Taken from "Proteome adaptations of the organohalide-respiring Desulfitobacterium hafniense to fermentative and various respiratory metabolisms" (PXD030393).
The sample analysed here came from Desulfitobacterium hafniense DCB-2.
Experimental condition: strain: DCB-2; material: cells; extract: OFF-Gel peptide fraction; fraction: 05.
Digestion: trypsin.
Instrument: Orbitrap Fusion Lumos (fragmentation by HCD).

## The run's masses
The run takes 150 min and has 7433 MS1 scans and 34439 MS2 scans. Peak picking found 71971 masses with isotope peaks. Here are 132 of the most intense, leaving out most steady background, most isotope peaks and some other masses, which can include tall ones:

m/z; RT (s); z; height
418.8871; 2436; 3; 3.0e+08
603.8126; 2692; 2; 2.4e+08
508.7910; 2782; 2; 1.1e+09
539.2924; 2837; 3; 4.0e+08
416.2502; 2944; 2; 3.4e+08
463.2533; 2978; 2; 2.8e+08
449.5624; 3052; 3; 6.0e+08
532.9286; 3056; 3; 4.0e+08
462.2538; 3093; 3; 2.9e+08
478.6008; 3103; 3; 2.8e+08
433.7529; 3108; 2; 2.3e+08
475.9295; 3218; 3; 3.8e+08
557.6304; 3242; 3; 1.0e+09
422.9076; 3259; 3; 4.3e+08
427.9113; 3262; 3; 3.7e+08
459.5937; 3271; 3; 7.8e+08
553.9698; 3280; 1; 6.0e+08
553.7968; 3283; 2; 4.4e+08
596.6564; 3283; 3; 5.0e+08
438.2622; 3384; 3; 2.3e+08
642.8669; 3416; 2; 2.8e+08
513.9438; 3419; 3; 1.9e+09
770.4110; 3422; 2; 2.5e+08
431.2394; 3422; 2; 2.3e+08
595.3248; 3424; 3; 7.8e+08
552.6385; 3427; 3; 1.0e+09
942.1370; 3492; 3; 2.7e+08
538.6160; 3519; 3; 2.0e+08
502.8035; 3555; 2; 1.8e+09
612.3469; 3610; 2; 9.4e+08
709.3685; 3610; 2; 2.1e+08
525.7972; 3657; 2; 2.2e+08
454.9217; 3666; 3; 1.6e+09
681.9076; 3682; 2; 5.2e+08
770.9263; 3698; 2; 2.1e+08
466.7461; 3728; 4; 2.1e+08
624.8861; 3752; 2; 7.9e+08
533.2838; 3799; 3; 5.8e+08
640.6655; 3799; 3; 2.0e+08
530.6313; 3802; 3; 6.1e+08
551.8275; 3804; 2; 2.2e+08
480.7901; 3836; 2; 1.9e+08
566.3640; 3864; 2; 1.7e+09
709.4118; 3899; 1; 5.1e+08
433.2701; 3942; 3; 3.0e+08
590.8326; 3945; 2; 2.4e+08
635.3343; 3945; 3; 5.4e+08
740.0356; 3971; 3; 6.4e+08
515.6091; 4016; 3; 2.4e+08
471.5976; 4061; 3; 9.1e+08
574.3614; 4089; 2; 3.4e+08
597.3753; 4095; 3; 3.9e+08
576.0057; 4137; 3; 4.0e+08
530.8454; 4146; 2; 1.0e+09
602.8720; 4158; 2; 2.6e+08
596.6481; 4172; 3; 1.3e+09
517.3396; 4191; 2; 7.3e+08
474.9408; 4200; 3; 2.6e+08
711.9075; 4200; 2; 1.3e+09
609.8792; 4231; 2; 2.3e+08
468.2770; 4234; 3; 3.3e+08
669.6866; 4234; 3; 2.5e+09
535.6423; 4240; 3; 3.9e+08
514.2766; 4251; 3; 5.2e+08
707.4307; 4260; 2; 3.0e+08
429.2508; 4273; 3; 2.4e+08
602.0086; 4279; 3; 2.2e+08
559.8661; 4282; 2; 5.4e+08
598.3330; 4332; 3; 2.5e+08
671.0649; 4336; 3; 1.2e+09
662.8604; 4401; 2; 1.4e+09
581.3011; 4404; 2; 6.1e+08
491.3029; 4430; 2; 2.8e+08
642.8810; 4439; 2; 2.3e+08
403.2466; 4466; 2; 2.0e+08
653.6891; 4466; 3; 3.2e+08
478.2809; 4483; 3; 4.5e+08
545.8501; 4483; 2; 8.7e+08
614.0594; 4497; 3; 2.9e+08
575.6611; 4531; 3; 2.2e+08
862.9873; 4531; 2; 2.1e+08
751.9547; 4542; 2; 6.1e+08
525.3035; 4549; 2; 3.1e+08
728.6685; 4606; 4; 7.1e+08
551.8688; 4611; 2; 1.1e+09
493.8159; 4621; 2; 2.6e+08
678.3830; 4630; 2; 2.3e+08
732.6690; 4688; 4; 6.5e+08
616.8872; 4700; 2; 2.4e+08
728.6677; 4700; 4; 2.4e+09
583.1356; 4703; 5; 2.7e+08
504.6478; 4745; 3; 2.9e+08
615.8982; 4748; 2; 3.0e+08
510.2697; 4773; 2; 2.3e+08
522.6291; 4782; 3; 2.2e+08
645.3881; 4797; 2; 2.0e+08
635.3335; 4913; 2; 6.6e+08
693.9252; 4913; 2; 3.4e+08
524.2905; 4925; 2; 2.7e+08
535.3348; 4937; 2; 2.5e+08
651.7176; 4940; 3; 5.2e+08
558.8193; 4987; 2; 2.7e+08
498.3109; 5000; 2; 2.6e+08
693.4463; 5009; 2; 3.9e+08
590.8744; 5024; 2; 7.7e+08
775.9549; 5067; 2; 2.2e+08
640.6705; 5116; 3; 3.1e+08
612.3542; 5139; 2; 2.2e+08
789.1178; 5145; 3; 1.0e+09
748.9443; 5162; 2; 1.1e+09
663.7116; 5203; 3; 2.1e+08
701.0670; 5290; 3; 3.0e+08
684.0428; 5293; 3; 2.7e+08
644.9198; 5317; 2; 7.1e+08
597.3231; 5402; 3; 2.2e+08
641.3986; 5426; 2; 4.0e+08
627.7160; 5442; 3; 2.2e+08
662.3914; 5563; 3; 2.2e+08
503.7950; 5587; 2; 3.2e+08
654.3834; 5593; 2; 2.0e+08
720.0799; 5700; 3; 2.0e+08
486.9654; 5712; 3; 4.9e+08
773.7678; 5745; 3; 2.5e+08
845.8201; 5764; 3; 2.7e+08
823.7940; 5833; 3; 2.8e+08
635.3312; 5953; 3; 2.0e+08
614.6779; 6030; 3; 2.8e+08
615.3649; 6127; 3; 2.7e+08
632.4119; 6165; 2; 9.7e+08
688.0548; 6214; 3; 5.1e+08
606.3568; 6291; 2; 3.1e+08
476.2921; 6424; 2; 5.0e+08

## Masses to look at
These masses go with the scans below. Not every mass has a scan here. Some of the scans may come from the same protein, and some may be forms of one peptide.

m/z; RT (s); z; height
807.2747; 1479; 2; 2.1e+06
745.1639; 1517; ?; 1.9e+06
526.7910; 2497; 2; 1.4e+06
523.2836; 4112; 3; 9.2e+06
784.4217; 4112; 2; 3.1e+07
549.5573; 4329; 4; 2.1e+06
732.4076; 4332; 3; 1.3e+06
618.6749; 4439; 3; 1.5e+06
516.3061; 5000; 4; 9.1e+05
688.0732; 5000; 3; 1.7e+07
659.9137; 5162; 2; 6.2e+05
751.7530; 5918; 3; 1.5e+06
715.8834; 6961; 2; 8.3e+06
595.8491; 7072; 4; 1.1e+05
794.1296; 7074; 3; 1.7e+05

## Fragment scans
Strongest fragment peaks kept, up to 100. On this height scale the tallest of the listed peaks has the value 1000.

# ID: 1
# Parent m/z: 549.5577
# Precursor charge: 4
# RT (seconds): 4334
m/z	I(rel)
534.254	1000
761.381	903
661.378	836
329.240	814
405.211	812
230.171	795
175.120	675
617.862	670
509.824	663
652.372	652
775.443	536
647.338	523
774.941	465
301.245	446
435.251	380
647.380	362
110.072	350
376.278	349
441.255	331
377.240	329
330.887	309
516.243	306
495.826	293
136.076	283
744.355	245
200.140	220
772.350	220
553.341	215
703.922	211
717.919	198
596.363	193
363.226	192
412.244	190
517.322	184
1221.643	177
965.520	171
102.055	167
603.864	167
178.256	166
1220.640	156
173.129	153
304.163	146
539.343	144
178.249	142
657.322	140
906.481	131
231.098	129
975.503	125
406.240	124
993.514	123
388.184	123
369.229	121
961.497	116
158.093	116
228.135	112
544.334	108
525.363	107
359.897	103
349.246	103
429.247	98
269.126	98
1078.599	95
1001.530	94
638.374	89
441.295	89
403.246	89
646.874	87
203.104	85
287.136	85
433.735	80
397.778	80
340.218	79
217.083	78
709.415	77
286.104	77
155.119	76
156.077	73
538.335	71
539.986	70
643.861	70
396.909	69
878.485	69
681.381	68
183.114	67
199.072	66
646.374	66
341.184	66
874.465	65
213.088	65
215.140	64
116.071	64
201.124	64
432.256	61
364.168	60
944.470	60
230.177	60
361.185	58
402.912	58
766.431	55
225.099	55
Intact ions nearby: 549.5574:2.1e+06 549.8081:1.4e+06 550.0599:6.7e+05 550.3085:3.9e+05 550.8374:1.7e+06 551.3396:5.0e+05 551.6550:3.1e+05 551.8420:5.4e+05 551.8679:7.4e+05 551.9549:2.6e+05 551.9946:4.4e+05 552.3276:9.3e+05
Assignment: [TMT6plex]-VPVLRSHSESINIETER
P(correct): 0.99
Also possible: -
Peak assignments:
- 102.055: imm. E
- 110.072: imm. H
- 158.093: y1-NH3
- 173.129: internal SI-CO
- 175.120: y1
- 183.114: internal SI-H2O
- 199.072: internal SE-H2O
- 200.140: internal IN-CO
- 201.124: internal SI
- 203.104: internal ET-CO
- 213.088: internal ET-H2O
- 217.083: internal SE
- 225.099: internal SH
- 228.135: internal IN
- 230.171: intact tag
- 231.098: internal ET
- 287.136: y2-NH3
- 301.245: a1
- 304.163: y2
- 329.240: b1
- 340.218: b7 3+
- 369.229: b8 3+
- 388.184: y3-NH3
- 397.778: b5 2+
- 405.211: y3
- 412.244: b9 3+
- 441.255: b10 3+
- 441.295: b6 2+
- 509.824: b7 2+
- 516.243: y4-H2O
- 525.363: b3
- 534.254: y4
- 544.334: b8-H2O 2+
- 553.341: b8 2+
- 617.862: b9 2+
- 647.338: y5
- 652.372: b10-H2O 2+
- 661.378: b10 2+
- 717.919: b11 2+
- 744.355: y6-NH3
- 761.381: y6
- 766.431: b12-NH3 2+
- 774.941: b12 2+
- 775.443: b12 2+ 13C
- 874.465: y7
- 944.470: y8-NH3
- 961.497: y8

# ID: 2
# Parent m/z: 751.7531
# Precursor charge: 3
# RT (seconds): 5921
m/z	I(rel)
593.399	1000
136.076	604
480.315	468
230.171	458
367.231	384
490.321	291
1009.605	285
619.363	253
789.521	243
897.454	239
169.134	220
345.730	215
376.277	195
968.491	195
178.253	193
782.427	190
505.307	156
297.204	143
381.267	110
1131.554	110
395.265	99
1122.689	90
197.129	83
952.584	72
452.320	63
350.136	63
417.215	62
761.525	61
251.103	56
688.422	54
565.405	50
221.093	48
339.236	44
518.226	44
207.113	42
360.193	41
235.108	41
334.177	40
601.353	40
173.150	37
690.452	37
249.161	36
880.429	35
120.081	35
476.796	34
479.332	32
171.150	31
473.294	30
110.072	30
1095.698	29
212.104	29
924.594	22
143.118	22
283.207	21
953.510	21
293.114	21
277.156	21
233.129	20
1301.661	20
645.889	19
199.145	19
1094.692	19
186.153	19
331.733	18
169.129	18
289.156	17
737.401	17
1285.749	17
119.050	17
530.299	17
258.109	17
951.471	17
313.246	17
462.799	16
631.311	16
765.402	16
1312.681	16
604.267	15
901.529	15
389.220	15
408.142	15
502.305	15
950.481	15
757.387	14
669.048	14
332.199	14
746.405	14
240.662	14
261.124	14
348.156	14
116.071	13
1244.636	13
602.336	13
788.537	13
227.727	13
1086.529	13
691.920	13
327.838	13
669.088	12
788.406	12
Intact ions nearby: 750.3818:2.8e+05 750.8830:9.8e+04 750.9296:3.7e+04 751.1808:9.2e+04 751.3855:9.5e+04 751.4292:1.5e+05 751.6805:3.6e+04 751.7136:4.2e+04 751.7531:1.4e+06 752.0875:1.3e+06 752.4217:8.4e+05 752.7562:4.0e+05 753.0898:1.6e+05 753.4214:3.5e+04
Assignment: [TMT6plex]-HILPVYGLYADYENK[TMT6plex]
P(correct): 0.99
Also possible: -
Peak assignments:
- 110.072: imm. H
- 136.076: imm. Y
- 169.134: internal PV-CO
- 197.129: internal PV
- 207.113: internal YA-CO
- 221.093: internal YG
- 230.171: intact tag
- 235.108: internal YA
- 240.662: b2 2+
- 249.161: internal LY-CO
- 277.156: internal LY
- 293.114: internal YE
- 297.204: b3 2+
- 334.177: internal YGL
- 339.236: a1
- 345.730: b4 2+
- 350.136: internal YAD
- 360.193: internal PVY
- 367.231: b1
- 376.277: y1
- 395.265: b5 2+
- 408.142: internal DYE
- 417.215: internal PVYG
- 452.320: a2
- 473.294: y2-NH3
- 476.796: b6 2+
- 480.315: b2
- 490.321: y2
- 505.307: b7 2+
- 530.299: internal PVYGL
- 565.405: a3
- 593.399: b3
- 601.353: y3-H2O
- 602.336: y3-NH3
- 619.363: y3
- 690.452: b4
- 761.525: a5
- 765.402: y4-NH3
- 782.427: y4
- 789.521: b5
- 880.429: y5-NH3
- 897.454: y5
- 924.594: a6
- 950.481: y6-H2O
- 951.471: y6-NH3
- 952.584: b6
- 968.491: y6
- 1009.605: b7
- 1094.692: a8
- 1122.689: b8
- 1131.554: y7
- 1244.636: y8
- 1285.749: b9
- 1301.661: y9

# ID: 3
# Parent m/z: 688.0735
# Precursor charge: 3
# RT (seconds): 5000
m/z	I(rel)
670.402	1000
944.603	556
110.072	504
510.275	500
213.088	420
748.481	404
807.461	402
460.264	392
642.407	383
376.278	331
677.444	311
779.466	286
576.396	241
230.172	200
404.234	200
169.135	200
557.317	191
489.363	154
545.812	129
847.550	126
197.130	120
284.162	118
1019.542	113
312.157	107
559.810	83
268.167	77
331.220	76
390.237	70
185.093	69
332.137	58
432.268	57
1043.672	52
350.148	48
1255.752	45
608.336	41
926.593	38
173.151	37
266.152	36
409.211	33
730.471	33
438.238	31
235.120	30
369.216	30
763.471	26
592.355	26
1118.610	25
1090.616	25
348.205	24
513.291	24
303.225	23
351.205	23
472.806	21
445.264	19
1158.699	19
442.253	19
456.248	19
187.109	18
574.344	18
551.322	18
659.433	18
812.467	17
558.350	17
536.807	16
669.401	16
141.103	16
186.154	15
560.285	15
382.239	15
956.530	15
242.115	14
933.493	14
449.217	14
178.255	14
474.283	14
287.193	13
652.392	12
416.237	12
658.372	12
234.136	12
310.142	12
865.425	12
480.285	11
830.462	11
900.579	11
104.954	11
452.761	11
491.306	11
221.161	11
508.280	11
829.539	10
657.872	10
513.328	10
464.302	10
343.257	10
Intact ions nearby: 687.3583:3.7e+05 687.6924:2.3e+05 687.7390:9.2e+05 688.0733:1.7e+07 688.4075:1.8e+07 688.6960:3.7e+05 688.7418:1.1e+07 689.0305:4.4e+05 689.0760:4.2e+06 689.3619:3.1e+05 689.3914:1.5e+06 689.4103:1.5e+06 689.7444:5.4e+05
Assignment: [TMT6plex]-TEPLHPDVPVATSIK[TMT6plex]
P(correct): 0.99
Also possible: -
Peak assignments:
- 110.072: imm. H
- 169.135: internal VP-CO
- 185.093: internal PD-CO
- 197.130: internal VP
- 213.088: internal PD
- 230.172: intact tag
- 235.120: internal HP
- 268.167: internal PVA
- 303.225: a1
- 312.157: internal PDV
- 331.220: b1
- 348.205: internal PLH
- 350.148: internal HPD
- 369.216: internal PVAT
- 376.278: y1
- 404.234: b5 2+
- 409.211: internal PDVP
- 432.268: a2
- 442.253: b2-H2O
- 449.217: internal HPDV
- 452.761: b6 2+
- 456.248: internal PVATS
- 460.264: b2
- 472.806: y7 2+
- 489.363: y2
- 508.280: internal PDVPV
- 510.275: b7 2+
- 557.317: b3
- 559.810: b8 2+
- 560.285: internal PLHPD
- 576.396: y3
- 608.336: b9 2+
- 642.407: a4
- 652.392: b4-H2O
- 657.872: b10 2+
- 658.372: b10 2+ 13C
- 659.433: y4-H2O
- 670.402: b4
- 677.444: y4
- 730.471: y5-H2O
- 748.481: y5
- 779.466: a5
- 807.461: b5
- 829.539: y6-H2O
- 847.550: y6
- 926.593: y7-H2O
- 944.603: y7
- 1019.542: b7
- 1043.672: y8
- 1090.616: a8
- 1118.610: b8
- 1158.699: y9
- 1255.752: y10

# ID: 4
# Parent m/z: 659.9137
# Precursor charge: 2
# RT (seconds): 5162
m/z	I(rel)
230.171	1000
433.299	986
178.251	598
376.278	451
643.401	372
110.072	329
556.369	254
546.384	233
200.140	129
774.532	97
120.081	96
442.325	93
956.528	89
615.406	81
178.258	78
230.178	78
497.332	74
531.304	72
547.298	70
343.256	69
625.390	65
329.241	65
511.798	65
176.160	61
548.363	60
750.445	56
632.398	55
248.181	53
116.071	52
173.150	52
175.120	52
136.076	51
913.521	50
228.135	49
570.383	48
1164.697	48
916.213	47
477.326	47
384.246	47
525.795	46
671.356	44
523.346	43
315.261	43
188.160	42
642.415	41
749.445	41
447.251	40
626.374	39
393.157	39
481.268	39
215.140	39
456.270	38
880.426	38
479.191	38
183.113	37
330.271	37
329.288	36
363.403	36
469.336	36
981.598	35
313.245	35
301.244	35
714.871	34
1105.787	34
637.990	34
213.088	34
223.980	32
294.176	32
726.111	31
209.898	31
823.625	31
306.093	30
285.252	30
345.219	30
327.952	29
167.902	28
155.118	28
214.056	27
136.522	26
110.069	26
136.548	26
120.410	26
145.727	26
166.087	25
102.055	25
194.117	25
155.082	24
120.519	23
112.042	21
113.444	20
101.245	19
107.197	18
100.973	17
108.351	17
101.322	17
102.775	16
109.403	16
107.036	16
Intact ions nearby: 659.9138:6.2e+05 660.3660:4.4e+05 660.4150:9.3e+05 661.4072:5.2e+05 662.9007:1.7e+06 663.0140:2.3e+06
Assignment: [TMT6plex]-VLQPEFK[TMT6plex]
P(correct): 0.85
Also possible: -
Peak assignments:
- 102.055: imm. E
- 120.081: imm. F
- 230.171: intact tag
- 301.244: a1
- 329.241: b1
- 376.278: y1
- 442.325: b2
- 523.346: y2
- 570.383: b3
- 749.445: y4

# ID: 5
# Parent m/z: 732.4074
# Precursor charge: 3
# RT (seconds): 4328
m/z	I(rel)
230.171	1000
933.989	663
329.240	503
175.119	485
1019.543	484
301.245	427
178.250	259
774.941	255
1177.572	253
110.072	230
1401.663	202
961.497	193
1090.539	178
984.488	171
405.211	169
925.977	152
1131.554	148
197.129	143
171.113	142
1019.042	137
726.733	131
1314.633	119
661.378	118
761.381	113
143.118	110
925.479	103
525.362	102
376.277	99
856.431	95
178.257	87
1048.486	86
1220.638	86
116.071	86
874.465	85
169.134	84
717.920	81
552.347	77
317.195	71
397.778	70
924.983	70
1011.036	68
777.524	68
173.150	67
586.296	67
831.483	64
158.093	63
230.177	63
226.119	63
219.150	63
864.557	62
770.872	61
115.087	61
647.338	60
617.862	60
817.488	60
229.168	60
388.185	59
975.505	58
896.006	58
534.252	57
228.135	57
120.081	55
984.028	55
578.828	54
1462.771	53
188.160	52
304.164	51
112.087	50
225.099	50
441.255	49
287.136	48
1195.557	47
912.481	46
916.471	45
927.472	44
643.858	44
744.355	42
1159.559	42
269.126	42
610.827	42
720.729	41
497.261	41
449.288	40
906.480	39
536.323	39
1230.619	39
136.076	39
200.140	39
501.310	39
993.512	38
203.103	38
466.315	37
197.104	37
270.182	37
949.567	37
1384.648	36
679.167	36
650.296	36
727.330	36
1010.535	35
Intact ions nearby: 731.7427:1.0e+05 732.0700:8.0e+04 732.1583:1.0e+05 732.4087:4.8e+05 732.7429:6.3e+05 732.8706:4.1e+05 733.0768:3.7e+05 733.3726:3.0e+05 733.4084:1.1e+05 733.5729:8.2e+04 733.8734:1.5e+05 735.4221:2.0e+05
The same neutral mass as scan 1, in a different charge state and at about the same time. Shared peaks include scan 1's y1, y2, y3, y4, y5, y6, y7 and y8.
Assignment: [TMT6plex]-VPVLRSHSESINIETER
P(correct): 0.99
Also possible: -
Peak assignments:
- 110.072: imm. H
- 112.087: imm. R-NH3
- 158.093: y1-NH3
- 169.134: internal PV-CO
- 175.119: y1
- 197.104: internal SH-CO
- 197.129: internal PV
- 200.140: internal IN-CO
- 225.099: internal SH
- 228.135: internal IN
- 230.171: intact tag
- 287.136: y2-NH3
- 301.245: a1
- 304.164: y2
- 329.240: b1
- 388.185: y3-NH3
- 397.778: b5 2+
- 405.211: y3
- 466.315: internal PVLR
- 501.310: b7-NH3 2+
- 525.362: b3
- 534.252: y4
- 617.862: b9 2+
- 647.338: y5
- 661.378: b10 2+
- 717.920: b11 2+
- 726.733: precursor-NH3 3+
- 744.355: y6-NH3
- 761.381: y6
- 770.872: y13-NH3 2+
- 774.941: b12 2+
- 777.524: b5-NH3
- 831.483: b13 2+
- 864.557: b6-NH3
- 874.465: y7
- 896.006: b14 2+
- 924.983: y16-H2O 2+
- 925.479: y16-NH3 2+
- 925.977: y16-NH3 2+ 13C
- 933.989: y16 2+
- 961.497: y8
- 1090.539: y9
- 1159.559: y10-H2O
- 1177.572: y10
- 1314.633: y11
- 1384.648: y12-NH3
- 1401.663: y12

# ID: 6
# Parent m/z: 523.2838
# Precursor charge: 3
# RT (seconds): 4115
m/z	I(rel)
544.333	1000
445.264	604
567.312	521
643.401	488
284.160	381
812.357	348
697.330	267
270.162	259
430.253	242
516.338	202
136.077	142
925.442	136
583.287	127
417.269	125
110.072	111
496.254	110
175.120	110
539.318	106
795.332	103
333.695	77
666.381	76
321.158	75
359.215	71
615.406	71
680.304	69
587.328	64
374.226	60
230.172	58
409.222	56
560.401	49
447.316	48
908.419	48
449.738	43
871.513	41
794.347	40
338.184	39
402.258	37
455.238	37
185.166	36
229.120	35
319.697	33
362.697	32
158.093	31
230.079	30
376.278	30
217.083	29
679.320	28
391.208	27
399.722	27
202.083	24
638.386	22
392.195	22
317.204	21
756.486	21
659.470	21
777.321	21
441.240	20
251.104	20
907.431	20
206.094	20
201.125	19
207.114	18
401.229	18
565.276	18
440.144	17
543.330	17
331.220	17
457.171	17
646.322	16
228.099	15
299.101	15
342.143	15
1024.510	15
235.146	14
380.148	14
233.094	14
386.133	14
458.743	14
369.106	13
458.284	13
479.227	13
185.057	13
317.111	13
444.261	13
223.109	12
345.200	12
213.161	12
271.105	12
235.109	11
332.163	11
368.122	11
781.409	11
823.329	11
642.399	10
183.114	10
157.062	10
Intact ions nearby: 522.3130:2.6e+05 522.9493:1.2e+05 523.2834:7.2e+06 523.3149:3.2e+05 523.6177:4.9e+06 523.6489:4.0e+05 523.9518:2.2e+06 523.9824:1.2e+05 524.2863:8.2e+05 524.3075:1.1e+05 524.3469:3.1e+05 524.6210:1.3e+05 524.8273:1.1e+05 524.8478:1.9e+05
Assignment: [TMT6plex]-SGAVVIDNSSAYR
P(correct): 0.99
Also possible: -
Peak assignments:
- 136.077: imm. Y
- 158.093: y1-NH3
- 175.120: y1
- 185.166: internal VI-CO
- 201.125: internal ID-CO
- 202.083: internal NS
- 207.114: internal AY-CO
- 213.161: internal VI
- 229.120: internal ID
- 230.079: internal DN
- 230.172: intact tag
- 235.109: internal AY
- 299.101: internal DNS-H2O
- 317.111: internal DNS
- 317.204: b1
- 321.158: y2-NH3
- 338.184: y2
- 374.226: b2
- 391.208: y3-H2O
- 392.195: y3-NH3
- 409.222: y3
- 417.269: a3
- 445.264: b3
- 479.227: y4-NH3
- 496.254: y4
- 516.338: a4
- 544.333: b4
- 565.276: y5-H2O
- 583.287: y5
- 615.406: a5
- 643.401: b5
- 679.320: y6-H2O
- 680.304: y6-NH3
- 697.330: y6
- 756.486: b6
- 794.347: y7-H2O
- 795.332: y7-NH3
- 812.357: y7
- 871.513: b7
- 907.431: y8-H2O
- 908.419: y8-NH3
- 925.442: y8
- 1024.510: y9

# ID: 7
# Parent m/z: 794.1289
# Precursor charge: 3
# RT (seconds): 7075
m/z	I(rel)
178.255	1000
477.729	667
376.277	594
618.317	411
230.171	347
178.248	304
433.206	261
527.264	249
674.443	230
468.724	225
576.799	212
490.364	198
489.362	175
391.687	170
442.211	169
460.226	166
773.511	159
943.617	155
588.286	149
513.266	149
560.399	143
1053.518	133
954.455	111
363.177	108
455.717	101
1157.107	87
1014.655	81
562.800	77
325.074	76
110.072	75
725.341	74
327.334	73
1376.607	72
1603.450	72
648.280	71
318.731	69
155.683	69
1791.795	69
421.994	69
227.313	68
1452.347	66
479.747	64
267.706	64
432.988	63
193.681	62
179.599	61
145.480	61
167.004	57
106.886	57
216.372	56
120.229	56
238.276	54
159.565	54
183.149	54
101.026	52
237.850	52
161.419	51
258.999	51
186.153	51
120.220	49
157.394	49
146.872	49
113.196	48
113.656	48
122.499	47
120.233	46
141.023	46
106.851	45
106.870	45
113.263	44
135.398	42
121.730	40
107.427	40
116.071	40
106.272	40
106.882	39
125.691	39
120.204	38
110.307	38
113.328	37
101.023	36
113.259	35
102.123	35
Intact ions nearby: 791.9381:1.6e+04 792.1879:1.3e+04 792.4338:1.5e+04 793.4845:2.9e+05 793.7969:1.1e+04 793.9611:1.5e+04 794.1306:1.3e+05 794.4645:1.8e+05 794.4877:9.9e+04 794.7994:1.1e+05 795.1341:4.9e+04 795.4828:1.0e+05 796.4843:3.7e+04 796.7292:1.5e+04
Assignment: [TMT6plex]-DDQHGTAVVTLAGLVNALK[TMT6plex]
P(correct): 0.99
Also possible: -
Peak assignments:
- 110.072: imm. H
- 230.171: intact tag
- 363.177: b4 2+
- 376.277: y1
- 391.687: b5 2+
- 433.206: b6-H2O 2+
- 442.211: b6 2+
- 460.226: b2
- 468.724: b7-H2O 2+
- 477.729: b7 2+
- 489.362: y2
- 527.264: b8 2+
- 560.399: y3
- 576.799: b9 2+
- 588.286: b3
- 618.317: b10-H2O 2+
- 674.443: y4
- 725.341: b4
- 773.511: y5
- 943.617: y7
- 954.455: b7
- 1014.655: y8
- 1053.518: b8

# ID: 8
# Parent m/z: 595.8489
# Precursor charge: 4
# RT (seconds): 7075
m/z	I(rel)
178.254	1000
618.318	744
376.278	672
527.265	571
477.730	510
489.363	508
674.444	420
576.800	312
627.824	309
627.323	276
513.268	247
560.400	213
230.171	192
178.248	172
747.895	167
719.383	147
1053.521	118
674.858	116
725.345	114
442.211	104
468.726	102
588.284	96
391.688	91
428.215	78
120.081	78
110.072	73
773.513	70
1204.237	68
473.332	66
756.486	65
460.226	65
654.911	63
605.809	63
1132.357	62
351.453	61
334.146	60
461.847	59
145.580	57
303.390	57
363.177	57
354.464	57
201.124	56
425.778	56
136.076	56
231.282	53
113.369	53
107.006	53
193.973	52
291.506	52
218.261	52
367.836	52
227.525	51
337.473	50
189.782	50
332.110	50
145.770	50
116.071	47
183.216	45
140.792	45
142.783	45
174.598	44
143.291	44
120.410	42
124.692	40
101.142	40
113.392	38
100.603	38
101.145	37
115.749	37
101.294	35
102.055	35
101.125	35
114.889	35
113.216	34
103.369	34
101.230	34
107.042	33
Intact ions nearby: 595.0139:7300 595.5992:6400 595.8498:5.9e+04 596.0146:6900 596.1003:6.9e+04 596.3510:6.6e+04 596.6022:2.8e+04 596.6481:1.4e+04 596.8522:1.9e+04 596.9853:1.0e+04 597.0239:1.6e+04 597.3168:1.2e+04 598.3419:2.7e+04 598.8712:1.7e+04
Same neutral mass as scan 7, in a different charge state and at about the same time. Shared peaks include that scan's b8, b8 2+, b9 2+, y1, y2, y3, y4 and y5.
Assignment: [TMT6plex]-DDQHGTAVVTLAGLVNALK[TMT6plex]
P(correct): 0.99
Also possible: -
Peak assignments:
- 110.072: imm. H
- 201.124: internal VT
- 230.171: intact tag
- 363.177: b4 2+
- 376.278: y1
- 391.688: b5 2+
- 442.211: b6 2+
- 460.226: b2
- 468.726: b7-H2O 2+
- 477.730: b7 2+
- 489.363: y2
- 527.265: b8 2+
- 560.400: y3
- 576.800: b9 2+
- 588.284: b3
- 618.318: b10-H2O 2+
- 627.323: b10 2+
- 627.824: b10 2+ 13C
- 674.444: y4
- 674.858: b11-H2O 2+
- 719.383: b12 2+
- 725.345: b4
- 747.895: b13 2+
- 756.486: y5-NH3
- 773.513: y5
- 1053.521: b8

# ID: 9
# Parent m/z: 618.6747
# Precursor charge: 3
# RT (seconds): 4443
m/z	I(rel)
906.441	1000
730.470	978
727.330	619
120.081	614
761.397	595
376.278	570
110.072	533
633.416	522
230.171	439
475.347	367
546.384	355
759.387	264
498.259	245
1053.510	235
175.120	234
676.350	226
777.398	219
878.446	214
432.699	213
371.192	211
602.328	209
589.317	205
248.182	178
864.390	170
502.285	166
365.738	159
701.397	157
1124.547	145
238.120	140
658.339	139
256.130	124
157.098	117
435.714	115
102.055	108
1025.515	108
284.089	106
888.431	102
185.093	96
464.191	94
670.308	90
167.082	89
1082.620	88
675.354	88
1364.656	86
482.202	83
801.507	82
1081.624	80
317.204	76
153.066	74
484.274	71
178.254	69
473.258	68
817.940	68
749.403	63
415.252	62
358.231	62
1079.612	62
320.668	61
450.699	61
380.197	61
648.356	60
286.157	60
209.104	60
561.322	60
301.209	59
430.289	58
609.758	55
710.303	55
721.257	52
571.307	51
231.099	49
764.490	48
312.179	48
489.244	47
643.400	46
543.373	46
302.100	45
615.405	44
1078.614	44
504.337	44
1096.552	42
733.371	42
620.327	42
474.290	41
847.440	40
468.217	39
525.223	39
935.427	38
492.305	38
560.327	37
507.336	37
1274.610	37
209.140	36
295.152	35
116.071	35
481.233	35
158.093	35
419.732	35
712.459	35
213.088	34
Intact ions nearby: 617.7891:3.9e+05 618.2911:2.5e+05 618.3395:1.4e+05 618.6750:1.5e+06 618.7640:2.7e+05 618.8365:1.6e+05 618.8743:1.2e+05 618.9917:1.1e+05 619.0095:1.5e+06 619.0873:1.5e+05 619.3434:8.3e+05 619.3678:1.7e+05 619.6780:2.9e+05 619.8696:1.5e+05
Assignment: [TMT6plex]-AGGSSSTEFAPSAVK[TMT6plex]
P(correct): 0.99
Also possible: -
Peak assignments:
- 102.055: imm. E
- 120.081: imm. F
- 157.098: internal PS-CO
- 167.082: internal PS-H2O
- 185.093: internal PS
- 213.088: internal TE-H2O
- 230.171: intact tag
- 231.099: internal TE
- 238.120: internal APS-H2O
- 256.130: internal APS
- 301.209: b1
- 358.231: b2
- 365.738: y5 2+
- 376.278: y1
- 415.252: b3
- 474.290: a4
- 475.347: y2
- 484.274: b4-H2O
- 502.285: b4
- 546.384: y3
- 561.322: a5
- 571.307: b5-H2O
- 589.317: b5
- 615.405: y4-H2O
- 633.416: y4
- 648.356: a6
- 658.339: b6-H2O
- 676.350: b6
- 712.459: y5-H2O
- 730.470: y5
- 749.403: a7
- 759.387: b7-H2O
- 777.398: b7
- 801.507: y6
- 878.446: a8
- 888.431: b8-H2O
- 906.441: b8
- 1025.515: a9
- 1053.510: b9
- 1096.552: a10
- 1124.547: b10

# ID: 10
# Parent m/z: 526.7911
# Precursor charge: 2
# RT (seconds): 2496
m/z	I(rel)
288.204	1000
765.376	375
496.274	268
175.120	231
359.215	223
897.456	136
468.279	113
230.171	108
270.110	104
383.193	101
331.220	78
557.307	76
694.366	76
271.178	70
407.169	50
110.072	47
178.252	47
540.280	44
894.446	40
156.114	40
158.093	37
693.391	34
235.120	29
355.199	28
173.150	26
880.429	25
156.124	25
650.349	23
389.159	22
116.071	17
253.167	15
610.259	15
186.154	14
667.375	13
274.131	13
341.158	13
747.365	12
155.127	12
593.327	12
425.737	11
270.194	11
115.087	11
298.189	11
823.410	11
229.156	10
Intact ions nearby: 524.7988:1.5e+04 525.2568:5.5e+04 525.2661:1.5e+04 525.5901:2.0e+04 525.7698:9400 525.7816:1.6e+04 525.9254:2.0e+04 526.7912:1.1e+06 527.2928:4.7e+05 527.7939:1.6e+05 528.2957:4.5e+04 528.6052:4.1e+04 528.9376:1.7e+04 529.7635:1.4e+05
Assignment: [TMT6plex]-EHPGDIR
P(correct): 0.99
Also possible: -
Peak assignments:
- 110.072: imm. H
- 158.093: y1-NH3
- 175.120: y1
- 230.171: intact tag
- 235.120: internal HP
- 270.110: internal PGD
- 270.194: y2-H2O
- 271.178: y2-NH3
- 288.204: y2
- 331.220: a1
- 359.215: b1
- 383.193: b5 2+
- 407.169: internal HPGD
- 468.279: a2
- 496.274: b2
- 540.280: y5-NH3
- 557.307: y5
- 593.327: b3
- 650.349: b4
- 694.366: y6
- 747.365: b5-H2O
- 765.376: b5

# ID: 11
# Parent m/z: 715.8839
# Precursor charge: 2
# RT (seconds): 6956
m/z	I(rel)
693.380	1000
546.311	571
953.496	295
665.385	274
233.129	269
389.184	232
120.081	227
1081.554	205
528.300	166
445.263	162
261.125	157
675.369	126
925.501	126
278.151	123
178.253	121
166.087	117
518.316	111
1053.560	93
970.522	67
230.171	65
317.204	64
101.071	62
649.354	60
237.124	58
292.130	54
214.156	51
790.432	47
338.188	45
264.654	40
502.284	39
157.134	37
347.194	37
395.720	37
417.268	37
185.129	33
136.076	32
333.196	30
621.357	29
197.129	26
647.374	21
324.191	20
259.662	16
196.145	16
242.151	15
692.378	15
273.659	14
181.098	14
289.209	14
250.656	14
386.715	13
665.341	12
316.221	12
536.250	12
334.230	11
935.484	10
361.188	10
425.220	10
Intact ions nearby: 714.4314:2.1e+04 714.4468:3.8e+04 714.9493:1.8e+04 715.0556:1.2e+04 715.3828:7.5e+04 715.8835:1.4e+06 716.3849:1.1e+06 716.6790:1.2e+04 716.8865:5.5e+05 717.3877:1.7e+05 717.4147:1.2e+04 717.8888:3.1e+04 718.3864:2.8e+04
Assignment: [TMT6plex]-SQTFPYQIAF
P(correct): 0.99
Also possible: -
Peak assignments:
- 101.071: imm. Q
- 120.081: imm. F
- 136.076: imm. Y
- 157.134: internal IA-CO
- 166.087: y1
- 185.129: internal IA
- 214.156: internal QI-CO
- 230.171: intact tag
- 233.129: internal PY-CO
- 237.124: y2
- 242.151: internal QI
- 261.125: internal PY
- 289.209: a1
- 292.130: internal YQ
- 317.204: b1
- 389.184: internal PYQ
- 417.268: a2
- 445.263: b2
- 518.316: a3
- 528.300: b3-H2O
- 536.250: internal FPYQ
- 546.311: b3
- 665.385: a4
- 675.369: b4-H2O
- 693.380: b4
- 790.432: b5
- 925.501: a6
- 935.484: b6-H2O
- 953.496: b6
- 1053.560: a7
- 1081.554: b7

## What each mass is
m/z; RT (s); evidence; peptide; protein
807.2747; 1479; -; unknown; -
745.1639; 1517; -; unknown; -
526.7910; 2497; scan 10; [TMT6plex]-EHPGDIR; Arylsulfotransferase (B8FRJ0)
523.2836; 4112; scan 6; [TMT6plex]-SGAVVIDNSSAYR; asd
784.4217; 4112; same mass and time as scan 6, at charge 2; [TMT6plex]-SGAVVIDNSSAYR; asd
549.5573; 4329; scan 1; [TMT6plex]-VPVLRSHSESINIETER; asd
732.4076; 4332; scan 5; [TMT6plex]-VPVLRSHSESINIETER; asd
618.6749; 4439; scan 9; [TMT6plex]-AGGSSSTEFAPSAVK[TMT6plex]; asd
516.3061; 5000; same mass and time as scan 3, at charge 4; [TMT6plex]-TEPLHPDVPVATSIK[TMT6plex]; Arylsulfotransferase (B8FRJ0)
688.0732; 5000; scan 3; [TMT6plex]-TEPLHPDVPVATSIK[TMT6plex]; Arylsulfotransferase (B8FRJ0)
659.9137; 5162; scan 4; [TMT6plex]-VLQPEFK[TMT6plex]; Arylsulfotransferase (B8FRJ0)
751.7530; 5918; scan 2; [TMT6plex]-HILPVYGLYADYENK[TMT6plex]; Arylsulfotransferase (B8FRJ0)
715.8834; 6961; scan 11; [TMT6plex]-SQTFPYQIAF; asd
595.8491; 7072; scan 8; [TMT6plex]-DDQHGTAVVTLAGLVNALK[TMT6plex]; Malate dehydrogenase (Oxaloacetate-decarboxylating) (NADP(+)) (B8G047)
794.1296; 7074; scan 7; [TMT6plex]-DDQHGTAVVTLAGLVNALK[TMT6plex]; Malate dehydrogenase (Oxaloacetate-decarboxylating) (NADP(+)) (B8G047)

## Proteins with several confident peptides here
- Scans 1, 5, 6, 9 and 11: 4 peptides of Aspartate-semialdehyde dehydrogenase (asd, B8FQZ0). These scans cover residues 70-97, 181-190 and 233-249 of its 329 residues.
- Scans 2, 3, 4 and 10: 4 peptides of Arylsulfotransferase (Dhaf_3734, B8FRJ0). These scans cover residues 71-77, 86-100, 117-131 and 451-457 of its 628 residues.